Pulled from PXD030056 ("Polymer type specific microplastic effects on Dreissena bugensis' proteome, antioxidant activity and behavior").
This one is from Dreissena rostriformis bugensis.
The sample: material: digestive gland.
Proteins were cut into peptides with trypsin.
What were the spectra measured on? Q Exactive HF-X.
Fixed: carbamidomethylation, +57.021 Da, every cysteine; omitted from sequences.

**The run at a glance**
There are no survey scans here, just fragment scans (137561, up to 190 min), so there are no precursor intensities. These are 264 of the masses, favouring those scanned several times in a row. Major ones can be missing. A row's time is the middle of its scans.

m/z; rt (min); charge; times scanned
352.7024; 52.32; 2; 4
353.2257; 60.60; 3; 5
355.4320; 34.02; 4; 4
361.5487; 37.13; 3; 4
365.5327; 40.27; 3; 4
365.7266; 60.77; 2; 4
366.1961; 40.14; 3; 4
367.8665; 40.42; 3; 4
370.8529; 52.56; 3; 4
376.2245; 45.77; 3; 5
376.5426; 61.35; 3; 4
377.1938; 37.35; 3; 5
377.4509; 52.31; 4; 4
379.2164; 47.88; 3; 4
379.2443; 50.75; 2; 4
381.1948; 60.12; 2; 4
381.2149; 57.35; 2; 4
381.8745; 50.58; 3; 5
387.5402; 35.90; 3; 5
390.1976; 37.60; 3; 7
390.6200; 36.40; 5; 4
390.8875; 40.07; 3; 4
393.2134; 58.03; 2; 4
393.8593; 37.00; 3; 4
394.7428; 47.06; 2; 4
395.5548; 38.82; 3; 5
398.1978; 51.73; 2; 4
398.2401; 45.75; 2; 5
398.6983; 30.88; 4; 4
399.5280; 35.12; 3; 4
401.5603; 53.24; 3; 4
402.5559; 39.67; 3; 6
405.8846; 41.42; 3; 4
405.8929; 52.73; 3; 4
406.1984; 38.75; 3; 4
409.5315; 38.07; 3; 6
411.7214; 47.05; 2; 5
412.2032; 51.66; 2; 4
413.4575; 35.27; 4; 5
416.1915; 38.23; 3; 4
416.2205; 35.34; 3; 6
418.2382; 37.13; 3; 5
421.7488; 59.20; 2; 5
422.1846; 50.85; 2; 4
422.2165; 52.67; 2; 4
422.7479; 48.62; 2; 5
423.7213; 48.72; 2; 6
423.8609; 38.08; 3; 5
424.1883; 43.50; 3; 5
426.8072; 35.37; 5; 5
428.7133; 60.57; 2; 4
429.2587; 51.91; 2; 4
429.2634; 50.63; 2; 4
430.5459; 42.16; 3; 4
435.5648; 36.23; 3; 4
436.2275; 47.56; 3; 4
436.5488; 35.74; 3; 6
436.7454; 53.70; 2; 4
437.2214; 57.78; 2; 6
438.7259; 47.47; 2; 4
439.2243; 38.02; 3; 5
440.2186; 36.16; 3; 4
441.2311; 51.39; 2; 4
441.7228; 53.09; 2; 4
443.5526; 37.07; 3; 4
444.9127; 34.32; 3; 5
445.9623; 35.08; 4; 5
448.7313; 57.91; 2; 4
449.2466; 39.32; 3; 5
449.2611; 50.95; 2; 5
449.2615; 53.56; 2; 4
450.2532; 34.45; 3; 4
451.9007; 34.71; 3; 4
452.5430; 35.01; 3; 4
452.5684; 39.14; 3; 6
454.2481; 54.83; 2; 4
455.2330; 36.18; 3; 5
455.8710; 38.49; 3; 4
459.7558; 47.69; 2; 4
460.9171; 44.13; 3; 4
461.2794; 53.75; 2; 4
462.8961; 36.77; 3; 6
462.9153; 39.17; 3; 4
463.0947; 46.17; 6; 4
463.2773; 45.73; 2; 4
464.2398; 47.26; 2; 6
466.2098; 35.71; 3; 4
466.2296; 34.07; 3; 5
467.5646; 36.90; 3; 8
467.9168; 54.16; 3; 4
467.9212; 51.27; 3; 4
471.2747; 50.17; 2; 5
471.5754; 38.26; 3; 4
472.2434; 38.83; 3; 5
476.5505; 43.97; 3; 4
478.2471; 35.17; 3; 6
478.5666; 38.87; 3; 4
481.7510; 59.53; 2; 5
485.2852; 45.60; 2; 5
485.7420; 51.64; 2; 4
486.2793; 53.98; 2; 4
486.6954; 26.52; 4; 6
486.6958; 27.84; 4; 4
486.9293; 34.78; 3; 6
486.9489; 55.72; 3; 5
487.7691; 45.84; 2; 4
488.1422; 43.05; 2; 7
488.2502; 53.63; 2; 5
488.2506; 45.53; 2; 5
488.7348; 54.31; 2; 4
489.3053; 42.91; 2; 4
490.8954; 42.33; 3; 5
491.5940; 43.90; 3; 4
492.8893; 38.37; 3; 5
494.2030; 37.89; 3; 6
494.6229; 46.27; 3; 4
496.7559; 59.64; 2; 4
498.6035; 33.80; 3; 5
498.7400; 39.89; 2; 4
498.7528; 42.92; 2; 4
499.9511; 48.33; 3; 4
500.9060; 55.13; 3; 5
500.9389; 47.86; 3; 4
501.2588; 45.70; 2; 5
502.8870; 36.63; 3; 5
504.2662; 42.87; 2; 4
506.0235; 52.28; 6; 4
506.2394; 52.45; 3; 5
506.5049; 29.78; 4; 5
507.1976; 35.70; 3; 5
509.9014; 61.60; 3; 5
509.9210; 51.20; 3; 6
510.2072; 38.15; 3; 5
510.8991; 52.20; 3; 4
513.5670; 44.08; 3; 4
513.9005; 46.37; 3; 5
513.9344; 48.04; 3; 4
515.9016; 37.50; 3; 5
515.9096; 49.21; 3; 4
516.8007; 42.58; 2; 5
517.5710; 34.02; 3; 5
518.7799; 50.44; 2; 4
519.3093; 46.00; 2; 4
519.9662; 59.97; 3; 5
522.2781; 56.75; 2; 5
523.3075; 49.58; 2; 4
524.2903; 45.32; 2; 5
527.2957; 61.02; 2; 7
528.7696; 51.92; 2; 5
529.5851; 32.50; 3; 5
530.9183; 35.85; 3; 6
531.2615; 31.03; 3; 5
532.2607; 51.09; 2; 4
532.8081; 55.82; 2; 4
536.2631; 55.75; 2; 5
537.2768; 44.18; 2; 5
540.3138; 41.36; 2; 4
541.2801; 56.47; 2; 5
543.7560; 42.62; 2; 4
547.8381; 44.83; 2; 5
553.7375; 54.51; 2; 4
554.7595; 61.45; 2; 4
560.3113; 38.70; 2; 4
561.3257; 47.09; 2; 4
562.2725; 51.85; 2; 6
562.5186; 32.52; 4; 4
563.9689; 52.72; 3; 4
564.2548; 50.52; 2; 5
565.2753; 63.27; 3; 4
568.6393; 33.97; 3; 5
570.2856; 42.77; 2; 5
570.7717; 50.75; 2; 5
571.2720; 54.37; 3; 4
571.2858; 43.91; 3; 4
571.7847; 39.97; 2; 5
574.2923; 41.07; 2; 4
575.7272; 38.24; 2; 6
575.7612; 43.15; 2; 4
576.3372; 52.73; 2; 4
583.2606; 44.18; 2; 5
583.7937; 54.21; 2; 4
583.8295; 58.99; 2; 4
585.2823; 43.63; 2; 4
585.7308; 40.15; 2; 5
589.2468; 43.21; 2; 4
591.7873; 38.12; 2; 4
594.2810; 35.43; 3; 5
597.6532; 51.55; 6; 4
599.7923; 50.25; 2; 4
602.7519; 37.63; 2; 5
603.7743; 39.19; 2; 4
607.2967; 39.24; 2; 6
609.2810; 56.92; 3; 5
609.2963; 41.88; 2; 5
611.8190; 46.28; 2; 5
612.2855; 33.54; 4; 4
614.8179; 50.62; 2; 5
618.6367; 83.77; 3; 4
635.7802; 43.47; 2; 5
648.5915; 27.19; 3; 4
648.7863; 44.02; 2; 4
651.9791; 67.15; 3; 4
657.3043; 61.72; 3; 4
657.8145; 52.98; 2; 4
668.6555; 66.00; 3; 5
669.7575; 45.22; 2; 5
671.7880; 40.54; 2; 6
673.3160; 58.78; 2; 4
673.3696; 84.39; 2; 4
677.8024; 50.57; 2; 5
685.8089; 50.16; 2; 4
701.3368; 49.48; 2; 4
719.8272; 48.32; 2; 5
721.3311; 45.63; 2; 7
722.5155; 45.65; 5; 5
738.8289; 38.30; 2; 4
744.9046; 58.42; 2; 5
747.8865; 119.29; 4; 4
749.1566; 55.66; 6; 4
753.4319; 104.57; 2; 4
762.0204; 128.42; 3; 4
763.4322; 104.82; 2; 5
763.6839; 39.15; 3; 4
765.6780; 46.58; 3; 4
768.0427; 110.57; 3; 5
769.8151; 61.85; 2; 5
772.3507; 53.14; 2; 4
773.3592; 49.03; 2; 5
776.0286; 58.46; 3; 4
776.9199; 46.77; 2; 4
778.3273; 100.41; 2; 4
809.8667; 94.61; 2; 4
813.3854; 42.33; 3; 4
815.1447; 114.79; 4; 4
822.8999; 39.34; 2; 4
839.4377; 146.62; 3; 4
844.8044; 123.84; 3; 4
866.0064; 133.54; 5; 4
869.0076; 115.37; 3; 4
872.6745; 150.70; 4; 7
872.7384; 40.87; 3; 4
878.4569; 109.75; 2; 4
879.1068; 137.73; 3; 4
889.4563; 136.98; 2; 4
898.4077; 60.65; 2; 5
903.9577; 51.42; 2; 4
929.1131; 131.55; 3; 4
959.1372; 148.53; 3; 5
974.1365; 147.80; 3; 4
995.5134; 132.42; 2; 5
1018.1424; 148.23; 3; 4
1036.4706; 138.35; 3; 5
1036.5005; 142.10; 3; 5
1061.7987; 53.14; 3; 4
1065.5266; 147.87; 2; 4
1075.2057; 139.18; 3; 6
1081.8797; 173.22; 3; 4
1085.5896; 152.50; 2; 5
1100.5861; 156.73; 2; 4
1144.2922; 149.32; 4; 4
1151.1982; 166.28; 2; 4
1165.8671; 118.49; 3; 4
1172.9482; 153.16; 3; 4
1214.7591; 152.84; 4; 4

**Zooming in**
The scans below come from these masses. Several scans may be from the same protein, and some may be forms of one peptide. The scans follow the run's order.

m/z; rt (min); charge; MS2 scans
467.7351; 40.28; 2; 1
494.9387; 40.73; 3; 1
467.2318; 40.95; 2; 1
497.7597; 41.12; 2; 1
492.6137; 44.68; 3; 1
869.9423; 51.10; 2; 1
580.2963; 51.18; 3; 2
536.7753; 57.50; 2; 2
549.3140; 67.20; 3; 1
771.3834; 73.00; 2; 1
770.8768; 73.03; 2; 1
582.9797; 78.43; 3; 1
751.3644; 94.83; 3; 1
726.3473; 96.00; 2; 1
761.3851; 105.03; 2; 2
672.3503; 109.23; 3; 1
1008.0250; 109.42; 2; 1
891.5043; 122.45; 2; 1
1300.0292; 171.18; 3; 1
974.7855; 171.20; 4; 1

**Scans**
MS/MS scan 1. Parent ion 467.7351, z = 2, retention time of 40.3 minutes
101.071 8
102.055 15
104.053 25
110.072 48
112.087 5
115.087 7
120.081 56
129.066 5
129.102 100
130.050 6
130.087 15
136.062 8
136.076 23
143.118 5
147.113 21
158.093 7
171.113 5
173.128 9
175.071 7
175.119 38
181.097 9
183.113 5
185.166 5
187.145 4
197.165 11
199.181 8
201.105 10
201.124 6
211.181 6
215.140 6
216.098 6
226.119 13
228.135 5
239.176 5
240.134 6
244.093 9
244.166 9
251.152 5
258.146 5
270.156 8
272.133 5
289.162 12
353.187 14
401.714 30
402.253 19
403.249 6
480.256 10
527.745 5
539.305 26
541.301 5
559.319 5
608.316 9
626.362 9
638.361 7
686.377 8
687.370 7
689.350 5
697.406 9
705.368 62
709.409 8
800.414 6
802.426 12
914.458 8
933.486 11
Marked peaks: Imm-Q at 101.071; Imm-M at 104.053; Imm-R-NH3 at 112.087; Imm-Y at 136.076; y1-NH3+ at 158.093; y1+ at 175.119; a2+ at 201.105; y6++ at 353.187; y7++ at 401.714; y4+ at 480.256; y5+ at 608.316; y6+ at 705.368; y7+ at 802.426
Shortlist:
1. MPPQAAYR with an M+1 precursor, confident, 99%

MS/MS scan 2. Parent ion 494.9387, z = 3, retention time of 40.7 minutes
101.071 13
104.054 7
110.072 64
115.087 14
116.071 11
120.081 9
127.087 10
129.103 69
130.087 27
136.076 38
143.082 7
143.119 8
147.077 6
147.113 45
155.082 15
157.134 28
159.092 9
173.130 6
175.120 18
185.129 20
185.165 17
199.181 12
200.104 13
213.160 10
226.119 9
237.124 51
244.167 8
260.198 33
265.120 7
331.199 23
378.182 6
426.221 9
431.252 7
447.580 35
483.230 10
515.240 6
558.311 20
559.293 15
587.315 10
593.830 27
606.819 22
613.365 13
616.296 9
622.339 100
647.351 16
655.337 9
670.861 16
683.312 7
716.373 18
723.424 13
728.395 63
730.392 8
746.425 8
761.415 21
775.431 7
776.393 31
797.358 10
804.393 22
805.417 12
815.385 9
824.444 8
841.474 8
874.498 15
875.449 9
Marked peaks: no assignments
Shortlist: unassigned

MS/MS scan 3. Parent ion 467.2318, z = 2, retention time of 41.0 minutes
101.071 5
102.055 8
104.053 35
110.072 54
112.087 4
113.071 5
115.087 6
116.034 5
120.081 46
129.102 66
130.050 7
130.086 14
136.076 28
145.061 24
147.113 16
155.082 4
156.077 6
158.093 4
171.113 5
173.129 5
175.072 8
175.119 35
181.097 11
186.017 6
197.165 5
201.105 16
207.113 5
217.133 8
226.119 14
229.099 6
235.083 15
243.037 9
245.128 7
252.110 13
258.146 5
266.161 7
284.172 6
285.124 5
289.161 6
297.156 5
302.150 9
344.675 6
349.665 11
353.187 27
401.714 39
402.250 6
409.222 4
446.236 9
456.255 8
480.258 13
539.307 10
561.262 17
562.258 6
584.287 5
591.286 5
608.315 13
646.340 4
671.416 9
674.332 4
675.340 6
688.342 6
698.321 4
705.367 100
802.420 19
Marked peaks: Imm-Q at 101.071; Imm-M at 104.053; Imm-R-NH3 at 112.087; Imm-Y at 136.076; y1-NH3+ at 158.093; y1+ at 175.119; a2+ at 201.105; int(PQ) at 226.119; b2+ at 229.099; int(PQA) at 297.156; y6-NH3++ at 344.675; y6++ at 353.187; y7++ at 401.714; y3+ at 409.222; y4+ at 480.258; y5-NH3+ at 591.286; y5+ at 608.315; y6-NH3+ at 688.342; y6+ at 705.367; y7+ at 802.420
Shortlist:
1. MPPQAAYR, confident, 99%

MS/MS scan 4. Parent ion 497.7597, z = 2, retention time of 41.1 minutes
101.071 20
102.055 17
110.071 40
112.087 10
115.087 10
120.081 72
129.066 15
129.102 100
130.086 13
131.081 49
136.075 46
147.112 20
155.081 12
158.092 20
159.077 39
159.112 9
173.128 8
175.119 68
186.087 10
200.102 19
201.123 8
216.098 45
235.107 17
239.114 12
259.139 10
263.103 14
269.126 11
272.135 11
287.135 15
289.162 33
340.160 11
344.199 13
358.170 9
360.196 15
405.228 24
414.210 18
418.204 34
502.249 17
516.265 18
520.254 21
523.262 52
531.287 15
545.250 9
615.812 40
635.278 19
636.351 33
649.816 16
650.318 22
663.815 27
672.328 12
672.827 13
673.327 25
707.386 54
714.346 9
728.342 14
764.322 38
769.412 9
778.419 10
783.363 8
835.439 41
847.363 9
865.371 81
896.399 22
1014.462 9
Marked peaks: Imm-R-NH3 at 112.087; a2+ at 131.081; Imm-Y at 136.075; y1-NH3+ at 158.092; b2+ at 159.077; y1+ at 175.119; int(AGA) at 200.102; b3+ at 216.098; a4+ at 259.139; b4-H2O+ at 269.126; y2-NH3+ at 272.135; b4+ at 287.135; y2+ at 289.162; b5-H2O+ at 340.160; b5+ at 358.170; y3+ at 360.196; y4+ at 523.262; y5+ at 636.351; y6+ at 707.386; y7+ at 778.419; y8+ at 835.439
Shortlist:
1. SAGAAIYANR with an M+1 precursor, confident, 99%

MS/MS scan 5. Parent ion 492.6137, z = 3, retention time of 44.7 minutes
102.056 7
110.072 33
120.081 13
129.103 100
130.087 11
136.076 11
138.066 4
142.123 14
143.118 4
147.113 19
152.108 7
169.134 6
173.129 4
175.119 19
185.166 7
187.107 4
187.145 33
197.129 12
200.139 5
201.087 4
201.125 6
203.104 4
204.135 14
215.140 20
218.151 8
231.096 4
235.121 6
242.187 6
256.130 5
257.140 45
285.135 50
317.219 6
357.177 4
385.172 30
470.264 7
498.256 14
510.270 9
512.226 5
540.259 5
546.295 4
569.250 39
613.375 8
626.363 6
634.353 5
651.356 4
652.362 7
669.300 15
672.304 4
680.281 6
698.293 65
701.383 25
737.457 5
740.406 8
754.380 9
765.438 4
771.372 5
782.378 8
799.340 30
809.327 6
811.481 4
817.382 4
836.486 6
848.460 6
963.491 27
Marked peaks: Imm-E at 102.056; Imm-H at 110.072; y1-H2O+ at 129.103; y1-NH3+ at 130.087; y1+ at 147.113; a2+ at 187.145; b2-H2O+ at 197.129; b2+ at 215.140; y4+ at 510.270; y9++ at 546.295; y8+ at 963.491
Shortlist:
1. LTGLKPLENPHEK, leaning, 70%

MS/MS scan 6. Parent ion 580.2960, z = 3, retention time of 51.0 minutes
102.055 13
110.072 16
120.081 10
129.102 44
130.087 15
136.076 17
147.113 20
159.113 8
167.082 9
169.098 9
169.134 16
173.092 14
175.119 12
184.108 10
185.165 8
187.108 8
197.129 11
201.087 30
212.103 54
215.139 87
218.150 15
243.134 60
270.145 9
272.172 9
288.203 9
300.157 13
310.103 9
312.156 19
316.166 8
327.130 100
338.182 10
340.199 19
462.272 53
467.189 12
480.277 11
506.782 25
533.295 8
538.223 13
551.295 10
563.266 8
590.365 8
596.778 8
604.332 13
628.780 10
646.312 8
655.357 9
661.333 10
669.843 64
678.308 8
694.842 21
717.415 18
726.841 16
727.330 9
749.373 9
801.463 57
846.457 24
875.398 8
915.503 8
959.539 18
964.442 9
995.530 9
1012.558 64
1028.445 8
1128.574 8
Marked peaks: Imm-E at 102.055; Imm-F at 120.081; y1-H2O+ at 129.102; y1-NH3+ at 130.087; y1+ at 147.113; int(PN-CO) at 184.108; int(PN) at 212.103; a2+ at 215.139; y2+ at 218.150; b2+ at 243.134; b3+ at 300.157; int(PFA) at 316.166; int(PND) at 327.130; int(PNK) at 340.199; y4+ at 462.272; y9++ at 506.782; int(PNDPN) at 538.223; int(PNPNK) at 551.295; y5+ at 590.365; int(PNKPFA) at 655.357; y12-NH3++ at 661.333; y12++ at 669.843; b7+ at 727.330; y7+ at 801.463; y8+ at 915.503; y9-NH3+ at 995.530; y9+ at 1012.558
Shortlist:
1. IEGTPNDPNPNKPFAK, confident, 99%

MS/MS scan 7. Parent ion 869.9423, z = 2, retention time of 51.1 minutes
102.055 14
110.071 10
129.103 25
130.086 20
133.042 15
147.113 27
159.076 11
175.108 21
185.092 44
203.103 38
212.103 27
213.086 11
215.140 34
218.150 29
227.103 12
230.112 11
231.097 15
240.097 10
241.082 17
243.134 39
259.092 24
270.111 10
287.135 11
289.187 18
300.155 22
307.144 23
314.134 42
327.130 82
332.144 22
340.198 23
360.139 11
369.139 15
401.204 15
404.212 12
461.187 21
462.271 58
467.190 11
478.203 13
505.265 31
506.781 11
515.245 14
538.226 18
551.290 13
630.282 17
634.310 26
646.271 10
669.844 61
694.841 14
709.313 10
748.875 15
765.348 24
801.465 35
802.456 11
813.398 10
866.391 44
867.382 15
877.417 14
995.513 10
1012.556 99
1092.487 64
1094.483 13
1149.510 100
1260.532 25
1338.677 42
Same neutral mass as scan 6, in a different charge state and at about the same time. Recurring here: that scan's b3+, y1+, y2+, y4+, y7+, y9+, y9++ and y12++.
Marked peaks: Imm-E at 102.055; y1-H2O+ at 129.103; y1-NH3+ at 130.086; y1+ at 147.113; a2+ at 215.140; y2+ at 218.150; b2+ at 243.134; b3+ at 300.155; int(PND) at 327.130; int(PNK) at 340.198; b4+ at 401.204; y4+ at 462.271; y9++ at 506.781; int(PNDPN) at 538.226; int(PNPNK) at 551.290; y12++ at 669.844; b7-H2O+ at 709.313; y14++ at 748.875; y7+ at 801.465; y15++ at 813.398; y9+ at 1012.556; b11+ at 1149.510; y12+ at 1338.677
Shortlist:
1. IEGTPNDPNPNKPFAK, confident, 99%
Apparently also in the isolation window: TTEEQGPETMETDAAK, charge 2, m/z 869.38; its peaks: b2+ at 203.103; y3+ at 289.187; b3+ at 332.144; y4+ at 404.212; b4+ at 461.187; y5+ at 505.265; b6+ at 646.271; y7+ at 765.348; y8+ at 866.391; y10+ at 1092.487

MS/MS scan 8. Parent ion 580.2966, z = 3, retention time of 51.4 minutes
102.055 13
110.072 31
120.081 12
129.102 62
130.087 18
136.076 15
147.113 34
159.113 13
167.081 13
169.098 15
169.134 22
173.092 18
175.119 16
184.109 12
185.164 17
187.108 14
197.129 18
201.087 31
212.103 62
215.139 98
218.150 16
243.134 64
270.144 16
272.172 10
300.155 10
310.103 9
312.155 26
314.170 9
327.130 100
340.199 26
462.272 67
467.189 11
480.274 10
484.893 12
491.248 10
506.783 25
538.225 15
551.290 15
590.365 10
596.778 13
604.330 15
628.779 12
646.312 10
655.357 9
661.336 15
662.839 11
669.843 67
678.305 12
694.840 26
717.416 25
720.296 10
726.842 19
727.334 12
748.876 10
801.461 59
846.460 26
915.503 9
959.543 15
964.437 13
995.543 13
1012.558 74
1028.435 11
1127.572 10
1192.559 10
Same precursor as scan 6 and at about the same time. Shared peaks include that scan's y2+, y4+, y5+, y7+, y8+, y9+, y9++ and y12++.
Marked peaks: Imm-E at 102.055; Imm-F at 120.081; y1-H2O+ at 129.102; y1-NH3+ at 130.087; y1+ at 147.113; int(PN-CO) at 184.109; int(PN) at 212.103; a2+ at 215.139; y2+ at 218.150; b2+ at 243.134; b3+ at 300.155; int(PND) at 327.130; int(PNK) at 340.199; y4+ at 462.272; y9++ at 506.783; int(PNDPN) at 538.225; int(PNPNK) at 551.290; y5+ at 590.365; int(PNKPFA) at 655.357; y12-NH3++ at 661.336; y12++ at 669.843; y14++ at 748.876; y7+ at 801.461; y8+ at 915.503; y9+ at 1012.558; y10+ at 1127.572
Shortlist:
1. IEGTPNDPNPNKPFAK, confident, 99%

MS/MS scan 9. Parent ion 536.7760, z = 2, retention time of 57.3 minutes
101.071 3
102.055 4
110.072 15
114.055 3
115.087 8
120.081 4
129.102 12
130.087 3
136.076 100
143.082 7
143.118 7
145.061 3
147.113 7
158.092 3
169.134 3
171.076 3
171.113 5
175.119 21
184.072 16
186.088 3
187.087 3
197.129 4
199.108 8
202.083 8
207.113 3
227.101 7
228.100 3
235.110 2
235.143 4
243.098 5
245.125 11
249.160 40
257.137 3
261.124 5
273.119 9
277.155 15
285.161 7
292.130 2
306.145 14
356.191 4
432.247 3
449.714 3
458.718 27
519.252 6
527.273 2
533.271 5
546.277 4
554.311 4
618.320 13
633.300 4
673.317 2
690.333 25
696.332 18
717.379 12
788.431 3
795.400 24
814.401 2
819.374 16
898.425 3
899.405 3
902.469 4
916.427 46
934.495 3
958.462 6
Marked peaks: Imm-Q at 101.071; Imm-E at 102.055; Imm-Y at 136.076; y1-NH3+ at 158.092; y1+ at 175.119; a2+ at 249.160; b2+ at 277.155; prec-H2O++ at 527.273; y4+ at 533.271; y5+ at 696.332; y6+ at 795.400; y7+ at 958.462
Shortlist:
1. LYVYQTER with an M+1 precursor, confident, 99%

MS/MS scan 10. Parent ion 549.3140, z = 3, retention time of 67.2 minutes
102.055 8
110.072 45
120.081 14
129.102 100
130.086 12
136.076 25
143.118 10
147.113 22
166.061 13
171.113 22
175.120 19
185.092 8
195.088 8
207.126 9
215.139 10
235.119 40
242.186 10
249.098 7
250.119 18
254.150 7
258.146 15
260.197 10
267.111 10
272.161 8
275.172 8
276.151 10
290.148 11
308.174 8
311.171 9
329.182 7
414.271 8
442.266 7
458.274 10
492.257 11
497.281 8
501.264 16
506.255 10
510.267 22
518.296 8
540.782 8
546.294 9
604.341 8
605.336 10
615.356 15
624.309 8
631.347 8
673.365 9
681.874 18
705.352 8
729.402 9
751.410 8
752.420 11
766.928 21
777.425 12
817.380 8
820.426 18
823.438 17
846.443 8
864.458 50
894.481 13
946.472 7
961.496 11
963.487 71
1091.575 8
Marked peaks: Imm-E at 102.055; Imm-H at 110.072; y1-H2O+ at 129.102; y1-NH3+ at 130.086; a2+ at 143.118; y1+ at 147.113; b2+ at 171.113; int(GLT-H2O) at 254.150; y2-H2O+ at 258.146; int(GLT) at 272.161; y2+ at 276.151; int(GLTG) at 329.182; a5+ at 414.271; b5+ at 442.266; y4-H2O+ at 492.257; y4+ at 510.267; y9++ at 546.294; y5+ at 624.309; y11++ at 631.347; y12-NH3++ at 673.365; y12++ at 681.874; y13-H2O++ at 729.402; y14++ at 766.928; y8-NH3+ at 946.472; y8+ at 963.487; y9+ at 1091.575
Shortlist:
1. LGLTGLKPLENPHEK, confident, 99%

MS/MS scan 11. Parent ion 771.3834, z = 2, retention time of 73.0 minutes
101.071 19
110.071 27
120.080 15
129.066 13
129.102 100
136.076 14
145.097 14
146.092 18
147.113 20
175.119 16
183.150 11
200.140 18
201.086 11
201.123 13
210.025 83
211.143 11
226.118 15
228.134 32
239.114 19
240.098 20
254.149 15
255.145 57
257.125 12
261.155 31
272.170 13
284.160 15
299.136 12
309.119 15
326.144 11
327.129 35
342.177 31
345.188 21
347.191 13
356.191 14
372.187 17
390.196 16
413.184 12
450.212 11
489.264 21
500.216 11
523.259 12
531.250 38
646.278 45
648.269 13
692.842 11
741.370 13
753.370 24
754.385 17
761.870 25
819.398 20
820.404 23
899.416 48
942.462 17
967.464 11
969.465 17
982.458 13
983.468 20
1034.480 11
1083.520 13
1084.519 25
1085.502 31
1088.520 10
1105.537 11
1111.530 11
Marked peaks: a1+ at 101.071; y1-H2O+ at 129.102; Imm-Y at 136.076; y1+ at 147.113; b2-H2O+ at 239.114; b2-NH3+ at 240.098; b2+ at 257.125; y2+ at 261.155; b3-H2O+ at 326.144; b3-NH3+ at 327.129; y3-H2O+ at 372.187; y3+ at 390.196; y4+ at 489.264; prec-NH3++ at 761.870; y7+ at 819.398; y7+ isotope at 820.404; y8+ at 982.458; y8+ isotope at 983.468; y9+ at 1083.520; y9+ isotope at 1084.519
Shortlist:
1. QQSLTYGCIVENK with an M+2 precursor, confident, 99%

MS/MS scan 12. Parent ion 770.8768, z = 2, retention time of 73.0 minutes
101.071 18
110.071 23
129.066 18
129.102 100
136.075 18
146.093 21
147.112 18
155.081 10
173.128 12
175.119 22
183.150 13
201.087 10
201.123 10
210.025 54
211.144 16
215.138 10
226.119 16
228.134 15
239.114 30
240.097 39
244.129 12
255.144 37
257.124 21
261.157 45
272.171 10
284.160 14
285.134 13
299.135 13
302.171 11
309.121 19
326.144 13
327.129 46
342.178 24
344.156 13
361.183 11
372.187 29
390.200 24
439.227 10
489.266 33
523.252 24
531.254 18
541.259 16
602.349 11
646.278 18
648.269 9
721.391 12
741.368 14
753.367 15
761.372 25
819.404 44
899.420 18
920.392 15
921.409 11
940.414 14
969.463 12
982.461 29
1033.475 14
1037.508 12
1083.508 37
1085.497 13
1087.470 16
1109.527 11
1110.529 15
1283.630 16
Marked peaks: a1+ at 101.071; y1-H2O+ at 129.102; Imm-Y at 136.075; y1+ at 147.112; int(SL-CO) at 173.128; int(SL) at 201.123; int(LT) at 215.138; b2-H2O+ at 239.114; b2-NH3+ at 240.097; y2-NH3+ at 244.129; b2+ at 257.124; y2+ at 261.157; int(SLT-H2O) at 284.160; int(SLT) at 302.171; b3-H2O+ at 326.144; b3-NH3+ at 327.129; b3+ at 344.156; y3-H2O+ at 372.187; y3+ at 390.200; b4-H2O+ at 439.227; y4+ at 489.266; b5-NH3+ at 541.259; y5+ at 602.349; prec-H2O++ at 761.372; y7+ at 819.404; b8-H2O+ at 920.392; y8+ at 982.461; b9-H2O+ at 1033.475; y9+ at 1083.508; y11+ at 1283.630
Shortlist:
1. QQSLTYGCIVENK with an M+1 precursor, confident, 99%

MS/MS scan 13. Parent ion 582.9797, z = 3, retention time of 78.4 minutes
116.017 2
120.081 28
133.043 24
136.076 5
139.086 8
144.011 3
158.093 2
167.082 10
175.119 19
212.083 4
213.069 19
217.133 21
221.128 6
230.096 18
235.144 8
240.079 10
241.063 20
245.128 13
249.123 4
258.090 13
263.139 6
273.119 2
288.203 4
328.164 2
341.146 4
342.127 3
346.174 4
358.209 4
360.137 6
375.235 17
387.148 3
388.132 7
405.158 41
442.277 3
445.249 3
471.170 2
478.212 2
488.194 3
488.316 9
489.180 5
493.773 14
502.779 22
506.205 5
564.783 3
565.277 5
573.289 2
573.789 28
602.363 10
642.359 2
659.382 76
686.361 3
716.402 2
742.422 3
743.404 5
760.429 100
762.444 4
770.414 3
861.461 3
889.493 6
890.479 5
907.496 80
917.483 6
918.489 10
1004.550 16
Marked peaks: Imm-Y at 136.076; y1-NH3+ at 158.093; y1+ at 175.119; a2+ at 235.144; b2-H2O+ at 245.128; b2+ at 263.139; y2+ at 288.203; b3-H2O+ at 358.209; y4+ at 442.277; y13++ at 686.361; y8+ at 861.461; y9+ at 918.489
Shortlist:
1. YVIPNEIGPAHNPGIR, leaning, 80%

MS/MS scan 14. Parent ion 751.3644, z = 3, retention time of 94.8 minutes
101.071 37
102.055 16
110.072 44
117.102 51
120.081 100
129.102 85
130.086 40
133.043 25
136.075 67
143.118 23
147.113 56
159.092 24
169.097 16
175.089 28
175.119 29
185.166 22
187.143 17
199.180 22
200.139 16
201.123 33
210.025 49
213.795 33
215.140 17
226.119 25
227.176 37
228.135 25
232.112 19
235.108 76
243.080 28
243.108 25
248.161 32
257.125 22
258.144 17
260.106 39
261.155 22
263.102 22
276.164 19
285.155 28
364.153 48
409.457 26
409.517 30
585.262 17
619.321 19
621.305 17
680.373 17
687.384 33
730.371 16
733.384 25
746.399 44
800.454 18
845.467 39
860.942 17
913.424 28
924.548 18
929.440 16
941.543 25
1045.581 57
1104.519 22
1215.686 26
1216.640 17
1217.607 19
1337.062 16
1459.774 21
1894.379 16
Marked peaks: Imm-Q at 101.071; Imm-E at 102.055; Imm-F at 120.081; y1-H2O+ at 129.102; y1-NH3+ at 130.086; Imm-C(cam) at 133.043; y1+ at 147.113; a2+ at 232.112; y2-H2O+ at 258.144; b2+ at 260.106; y13++ at 730.371; y6+ at 746.399; y7+ at 845.467; y15++ at 860.942; y8-NH3+ at 941.543; y9+ at 1045.581; y11+ at 1215.686; y13+ at 1459.774
Shortlist:
1. VCGSQNFDEGLSLVQDKVEK, fairly confident, 90%

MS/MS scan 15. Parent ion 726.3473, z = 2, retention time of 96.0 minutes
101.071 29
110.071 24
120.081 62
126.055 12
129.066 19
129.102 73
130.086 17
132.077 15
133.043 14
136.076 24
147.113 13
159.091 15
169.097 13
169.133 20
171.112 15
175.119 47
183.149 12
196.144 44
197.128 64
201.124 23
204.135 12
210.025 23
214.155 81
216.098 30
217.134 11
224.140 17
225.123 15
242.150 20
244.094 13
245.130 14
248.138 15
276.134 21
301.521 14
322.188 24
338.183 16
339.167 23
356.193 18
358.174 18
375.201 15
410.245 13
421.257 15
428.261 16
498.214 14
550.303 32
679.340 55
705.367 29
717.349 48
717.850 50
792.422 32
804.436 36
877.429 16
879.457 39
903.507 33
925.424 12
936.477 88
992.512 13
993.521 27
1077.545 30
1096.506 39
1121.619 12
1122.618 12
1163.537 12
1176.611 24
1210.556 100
Marked peaks: a1+ at 101.071; Imm-F at 120.081; Imm-C(cam) at 133.043; y1+ at 175.119; int(SI) at 201.124; a2+ at 214.155; b2-H2O+ at 224.140; b2-NH3+ at 225.123; b2+ at 242.150; y2+ at 322.188; b3-H2O+ at 338.183; b3-NH3+ at 339.167; b3+ at 356.193; y3+ at 421.257; b4-H2O+ at 498.214; y4+ at 550.303; y5+ at 679.340; prec-H2O++ at 717.349; prec-H2O++ isotope at 717.850; y6+ at 792.422; y7+ at 879.457; y8+ at 936.477; y9+ at 1096.506; y10+ at 1210.556
Shortlist:
1. QINCGSIEEVFR, confident, 99%

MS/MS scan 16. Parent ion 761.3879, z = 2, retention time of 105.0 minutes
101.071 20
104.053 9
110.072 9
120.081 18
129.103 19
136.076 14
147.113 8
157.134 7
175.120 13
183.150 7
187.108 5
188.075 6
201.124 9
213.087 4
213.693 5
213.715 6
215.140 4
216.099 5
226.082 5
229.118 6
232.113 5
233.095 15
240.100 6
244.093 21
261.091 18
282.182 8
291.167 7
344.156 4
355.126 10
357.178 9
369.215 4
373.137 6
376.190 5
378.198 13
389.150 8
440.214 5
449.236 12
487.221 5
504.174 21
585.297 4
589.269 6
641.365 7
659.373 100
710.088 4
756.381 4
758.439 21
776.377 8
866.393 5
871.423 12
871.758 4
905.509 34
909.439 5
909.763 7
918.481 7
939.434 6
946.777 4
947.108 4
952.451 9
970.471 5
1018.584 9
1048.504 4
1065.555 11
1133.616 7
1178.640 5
Marked peaks: Imm-Q at 101.071; Imm-M at 104.053; Imm-F at 120.081; y1-H2O+ at 129.103; y1+ at 147.113; y2-NH3+ at 187.108; int(DI-CO) at 201.124; int(QD-CO) at 216.099; int(DI) at 229.118; a2+ at 233.095; int(QD) at 244.093; b2+ at 261.091; int(PLA) at 282.182; y3+ at 291.167; int(EQD-H2O) at 355.126; int(QDI) at 357.178; int(PLAS) at 369.215; int(EQD) at 373.137; int(DIF) at 376.190; y4+ at 378.198; b3+ at 389.150; y5+ at 449.236; b4+ at 504.174; y7-H2O+ at 641.365; y7+ at 659.373; y8+ at 758.439; y9+ at 905.509; y10+ at 1018.584; y11+ at 1133.616
Shortlist:
1. MEQDIFVPLASSGK, confident, 99%

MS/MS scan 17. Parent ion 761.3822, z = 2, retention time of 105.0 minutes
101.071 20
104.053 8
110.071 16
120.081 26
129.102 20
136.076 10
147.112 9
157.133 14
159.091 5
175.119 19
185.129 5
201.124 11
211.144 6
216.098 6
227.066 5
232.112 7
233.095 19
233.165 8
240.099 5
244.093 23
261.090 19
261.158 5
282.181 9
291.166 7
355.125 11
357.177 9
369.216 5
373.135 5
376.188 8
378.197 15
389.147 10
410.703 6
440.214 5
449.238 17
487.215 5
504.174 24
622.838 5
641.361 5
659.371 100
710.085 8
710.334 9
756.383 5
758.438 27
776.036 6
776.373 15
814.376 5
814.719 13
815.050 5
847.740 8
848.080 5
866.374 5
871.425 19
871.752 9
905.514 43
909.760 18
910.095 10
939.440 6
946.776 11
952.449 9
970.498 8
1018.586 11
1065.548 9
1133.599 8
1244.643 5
Same precursor as scan 16 and at about the same time. The peaks in common include scan 16's y1+, y3+, y4+, y5+, y7+, y8+, y9+ and y10+.
Marked peaks: Imm-Q at 101.071; Imm-M at 104.053; Imm-F at 120.081; y1-H2O+ at 129.102; y1+ at 147.112; int(LA-CO) at 157.133; int(LA) at 185.129; int(PL) at 211.144; int(QD-CO) at 216.098; a2+ at 233.095; int(IF-CO) at 233.165; int(QD) at 244.093; b2+ at 261.090; int(IF) at 261.158; int(PLA) at 282.181; y3+ at 291.166; int(EQD-H2O) at 355.125; int(QDI) at 357.177; int(EQD) at 373.135; int(DIF) at 376.188; y4+ at 378.197; b3+ at 389.147; y5+ at 449.238; b4+ at 504.174; y7-H2O+ at 641.361; y7+ at 659.371; y8+ at 758.438; y9+ at 905.514; y10+ at 1018.586; y12-NH3+ at 1244.643
Shortlist:
1. MEQDIFVPLASSGK, confident, 99%

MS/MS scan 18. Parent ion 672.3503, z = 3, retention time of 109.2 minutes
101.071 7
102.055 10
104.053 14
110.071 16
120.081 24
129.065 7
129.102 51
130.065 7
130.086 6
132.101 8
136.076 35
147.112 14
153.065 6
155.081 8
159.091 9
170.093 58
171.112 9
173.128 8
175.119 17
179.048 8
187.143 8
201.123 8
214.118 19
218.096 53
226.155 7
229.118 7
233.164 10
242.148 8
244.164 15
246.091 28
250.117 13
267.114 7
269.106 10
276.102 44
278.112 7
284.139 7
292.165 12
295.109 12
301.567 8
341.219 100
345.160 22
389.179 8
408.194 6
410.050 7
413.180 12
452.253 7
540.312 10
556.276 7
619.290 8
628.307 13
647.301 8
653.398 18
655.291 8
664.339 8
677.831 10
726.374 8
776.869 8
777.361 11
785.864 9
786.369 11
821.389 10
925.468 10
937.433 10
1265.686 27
Marked peaks: Imm-Q at 101.071; Imm-E at 102.055; Imm-M at 104.053; y1-H2O+ at 129.102; y1-NH3+ at 130.086; Imm-Y at 136.076; y1+ at 147.112; Imm-W at 159.091; y3++ at 171.112; a2+ at 218.096; y2-H2O+ at 226.155; y2+ at 244.164; b2+ at 246.091; y3+ at 341.219; b3+ at 345.160; int(PWE) at 413.180; y4-NH3+ at 452.253; y5+ at 540.312; y6+ at 653.398; y11+ at 1265.686
Shortlist:
1. NMVNYKPWESLIAQPPK, confident, 99%

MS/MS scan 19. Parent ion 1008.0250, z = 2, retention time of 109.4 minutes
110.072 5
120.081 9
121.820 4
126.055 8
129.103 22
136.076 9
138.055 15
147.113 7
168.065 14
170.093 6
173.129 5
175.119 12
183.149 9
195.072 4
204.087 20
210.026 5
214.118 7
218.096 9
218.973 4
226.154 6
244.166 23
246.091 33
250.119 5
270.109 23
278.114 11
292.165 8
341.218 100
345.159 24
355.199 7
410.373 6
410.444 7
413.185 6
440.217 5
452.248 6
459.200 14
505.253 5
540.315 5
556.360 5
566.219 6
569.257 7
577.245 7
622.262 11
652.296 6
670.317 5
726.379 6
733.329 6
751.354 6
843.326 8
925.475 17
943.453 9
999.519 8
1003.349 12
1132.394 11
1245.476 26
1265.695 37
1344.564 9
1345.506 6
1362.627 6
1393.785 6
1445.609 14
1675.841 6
The same neutral mass as scan 18, at another charge and at about the same time. Shared peaks include scan 18's b2+, b3+, y1+, y2+, y3+, y5+ and y11+.
Marked peaks: y1-H2O+ at 129.103; Imm-Y at 136.076; y1+ at 147.113; int(VN) at 214.118; a2+ at 218.096; y2-H2O+ at 226.154; y2+ at 244.166; b2+ at 246.091; int(NY-CO) at 250.119; int(NY) at 278.114; int(YK) at 292.165; y3+ at 341.218; b3+ at 345.159; int(PWE) at 413.185; y4-NH3+ at 452.248; b4+ at 459.200; y5+ at 540.315; b5+ at 622.262; int(PWESLI) at 726.379; b6-NH3+ at 733.329; prec-NH3++ at 999.519; y11+ at 1265.695; y12+ at 1393.785
Shortlist:
1. NMVNYKPWESLIAQPPK, confident, 99%

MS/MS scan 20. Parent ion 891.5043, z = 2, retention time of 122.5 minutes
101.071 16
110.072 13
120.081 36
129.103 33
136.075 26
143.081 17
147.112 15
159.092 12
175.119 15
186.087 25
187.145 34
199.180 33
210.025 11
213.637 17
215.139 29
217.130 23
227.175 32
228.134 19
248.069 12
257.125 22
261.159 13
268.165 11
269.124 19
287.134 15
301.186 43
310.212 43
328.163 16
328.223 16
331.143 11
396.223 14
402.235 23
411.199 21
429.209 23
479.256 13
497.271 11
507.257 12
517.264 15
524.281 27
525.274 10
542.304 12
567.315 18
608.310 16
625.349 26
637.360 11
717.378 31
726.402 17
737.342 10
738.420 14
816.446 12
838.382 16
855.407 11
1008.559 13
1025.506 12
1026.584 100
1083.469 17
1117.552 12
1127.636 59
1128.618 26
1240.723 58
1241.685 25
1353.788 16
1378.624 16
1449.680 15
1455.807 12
Marked peaks: Imm-Q at 101.071; y1-H2O+ at 129.103; b2+ at 143.081; y1+ at 147.112; int(AGQ) at 257.125; int(GQT-H2O) at 269.124; int(GQT) at 287.134; y3+ at 301.186; int(PLV) at 310.212; b4+ at 328.163; int(TIL) at 328.223; y4+ at 402.235; b5-H2O+ at 411.199; b5+ at 429.209; y5+ at 517.264; b6-H2O+ at 524.281; b6-NH3+ at 525.274; b7-H2O+ at 637.360; y7+ at 717.378; b8-H2O+ at 738.420; y8+ at 816.446; y10-H2O+ at 1008.559; y10+ at 1026.584; y11+ at 1127.636; y12+ at 1240.723; y13+ at 1353.788
Shortlist:
1. AAGQTILTPLVSLDTPGK, confident, 99%

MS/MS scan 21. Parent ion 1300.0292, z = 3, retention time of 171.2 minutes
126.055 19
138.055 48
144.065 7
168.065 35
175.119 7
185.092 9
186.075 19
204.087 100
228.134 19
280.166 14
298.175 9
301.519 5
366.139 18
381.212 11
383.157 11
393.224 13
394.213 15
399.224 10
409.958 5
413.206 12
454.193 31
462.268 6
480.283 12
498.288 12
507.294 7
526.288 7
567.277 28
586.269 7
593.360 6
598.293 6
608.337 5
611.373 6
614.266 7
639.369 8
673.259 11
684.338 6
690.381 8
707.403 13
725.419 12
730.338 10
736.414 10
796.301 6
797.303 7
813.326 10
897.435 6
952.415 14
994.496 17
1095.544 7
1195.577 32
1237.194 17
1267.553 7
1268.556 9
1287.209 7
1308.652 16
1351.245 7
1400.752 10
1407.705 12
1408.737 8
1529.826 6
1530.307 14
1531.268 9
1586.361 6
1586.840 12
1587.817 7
Marked peaks: b2+ at 228.134; int(PSI-H2O) at 280.166; int(PSI) at 298.175; b4-H2O+ at 394.213; int(PSIT) at 399.224; int(PSITV) at 498.288; b5-H2O+ at 507.294; int(PSEVI) at 526.288; y10++ at 598.293; b6-H2O+ at 608.337; int(PSITVI) at 611.373; y5+ at 614.266; int(PSEVII) at 639.369; b7-H2O+ at 707.403; b7+ at 725.419; y10+ at 1195.577; y23++ at 1287.209; y11+ at 1308.652; y24++ at 1351.245; y25++ at 1400.752; y12+ at 1407.705; y28++ at 1530.307; y29++ at 1586.840
Shortlist:
1. LNPSITVIGSDVQVPSEVIILN[Deamidated]SIVLPNKELSGCYK with an M+1 precursor, leaning, 80%
2. LNPSITVIGSDVQ[Deamidated]VPSEVIILNSIVLPNKELSGCYK with an M+1 precursor, doubtful, 10%

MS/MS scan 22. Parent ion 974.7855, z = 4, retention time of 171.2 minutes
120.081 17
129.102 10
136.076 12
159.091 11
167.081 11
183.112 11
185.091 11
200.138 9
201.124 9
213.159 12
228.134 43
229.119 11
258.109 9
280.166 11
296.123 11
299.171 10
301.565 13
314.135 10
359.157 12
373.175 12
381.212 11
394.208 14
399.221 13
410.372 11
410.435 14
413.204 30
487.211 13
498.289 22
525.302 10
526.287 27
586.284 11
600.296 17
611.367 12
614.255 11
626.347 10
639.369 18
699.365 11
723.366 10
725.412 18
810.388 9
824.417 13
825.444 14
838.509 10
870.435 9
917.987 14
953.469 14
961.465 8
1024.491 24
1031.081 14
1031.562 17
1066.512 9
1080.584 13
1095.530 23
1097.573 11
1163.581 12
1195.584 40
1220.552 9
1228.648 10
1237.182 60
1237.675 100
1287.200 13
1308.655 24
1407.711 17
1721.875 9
Marked peaks: y1-H2O+ at 129.102; Imm-Y at 136.076; a2+ at 200.138; b2+ at 228.134; int(PSE-H2O) at 296.123; int(PSE) at 314.135; int(GSDV) at 359.157; b4-H2O+ at 394.208; int(PSIT) at 399.221; int(VPSE) at 413.204; int(PSITV) at 498.289; b5+ at 525.302; int(PSEVI) at 526.287; y5+ at 614.255; b6+ at 626.347; int(PSEVII) at 639.369; b7+ at 725.412; b8+ at 838.509; y16++ at 917.987; y18++ at 1031.081; b11+ at 1097.573; y10+ at 1195.584; y22-NH3++ at 1228.648; y22++ at 1237.182; y22++ isotope at 1237.675; y11+ at 1308.655; y12+ at 1407.711; y15+ at 1721.875
Shortlist:
1. LNPSITVIGSDVQVPSEVIILNSIVLPNKELSGCYK, fairly confident, 90%

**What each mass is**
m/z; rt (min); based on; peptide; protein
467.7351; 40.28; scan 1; MPPQAAYR with an M+1 precursor; NADH dehydrogenase [ubiquinone] 1 alpha subcomplex subunit 5 (A0A9D4EGQ4)
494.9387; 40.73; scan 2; unknown; -
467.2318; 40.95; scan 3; MPPQAAYR; NADH dehydrogenase [ubiquinone] 1 alpha subcomplex subunit 5 (A0A9D4EGQ4)
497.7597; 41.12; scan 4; SAGAAIYANR with an M+1 precursor; Nucleotidyl transferase domain-containing protein (A0A9D4DNV7)
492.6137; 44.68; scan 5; LTGLKPLENPHEK (uncertain); NADH dehydrogenase [ubiquinone] 1 alpha subcomplex subunit 5 (A0A9D4EGQ4), if the peptide is right
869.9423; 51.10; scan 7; IEGTPNDPNPNKPFAK; Nucleotidyl transferase domain-containing protein (A0A9D4DNV7)
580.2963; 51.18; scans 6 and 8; IEGTPNDPNPNKPFAK; Nucleotidyl transferase domain-containing protein (A0A9D4DNV7)
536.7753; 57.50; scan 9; LYVYQTER with an M+1 precursor; Nucleotidyl transferase domain-containing protein (A0A9D4DNV7)
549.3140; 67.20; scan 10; LGLTGLKPLENPHEK; NADH dehydrogenase [ubiquinone] 1 alpha subcomplex subunit 5 (A0A9D4EGQ4)
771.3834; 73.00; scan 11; QQSLTYGCIVENK with an M+2 precursor; Nucleotidyl transferase domain-containing protein (A0A9D4DNV7)
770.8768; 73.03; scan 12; QQSLTYGCIVENK with an M+1 precursor; Nucleotidyl transferase domain-containing protein (A0A9D4DNV7)
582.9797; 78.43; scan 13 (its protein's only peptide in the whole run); YVIPNEIGPAHNPGIR (uncertain); Sphingomyelinase phosphodiesterase (A0A9D4EX16), if the peptide is right (rests on one peptide)
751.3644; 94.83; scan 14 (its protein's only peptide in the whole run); VCGSQNFDEGLSLVQDKVEK; Zinc-hook domain-containing protein (A0A9D4KQ48) (rests on one peptide)
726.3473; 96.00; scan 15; QINCGSIEEVFR; NADH dehydrogenase [ubiquinone] 1 alpha subcomplex subunit 5 (A0A9D4EGQ4)
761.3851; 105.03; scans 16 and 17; MEQDIFVPLASSGK; Nucleotidyl transferase domain-containing protein (A0A9D4DNV7)
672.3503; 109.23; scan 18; NMVNYKPWESLIAQPPK; NADH dehydrogenase [ubiquinone] 1 alpha subcomplex subunit 5 (A0A9D4EGQ4)
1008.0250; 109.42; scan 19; NMVNYKPWESLIAQPPK; NADH dehydrogenase [ubiquinone] 1 alpha subcomplex subunit 5 (A0A9D4EGQ4)
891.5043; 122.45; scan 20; AAGQTILTPLVSLDTPGK; VOC domain-containing protein (A0A9D4RZC1)
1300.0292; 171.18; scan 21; LNPSITVIGSDVQVPSEVIILN[Deamidated]SIVLPNKELSGCYK with an M+1 precursor (uncertain); Nucleotidyl transferase domain-containing protein (A0A9D4DNV7)
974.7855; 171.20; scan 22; LNPSITVIGSDVQVPSEVIILNSIVLPNKELSGCYK; Nucleotidyl transferase domain-containing protein (A0A9D4DNV7)

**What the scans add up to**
- Scans 1, 3, 10, 15, 18 and 19: 4 peptides of NADH dehydrogenase [ubiquinone] 1 alpha subcomplex subunit 5 (DPMN_179215, A0A9D4EGQ4, Dreissena polymorpha). These scans cover residues 9-23, 38-45, 71-82 and 93-109 of its 117 residues. Scan 5 may belong here too.
- Scans 4, 6, 7, 8, 9, 11, 12, 16, 17, 21 and 22: 6 peptides of Nucleotidyl transferase domain-containing protein (DPMN_186542, A0A9D4DNV7, Dreissena polymorpha). These scans cover residues 279-291, 353-374, 381-390, 484-499 and 512-547 of its 552 residues.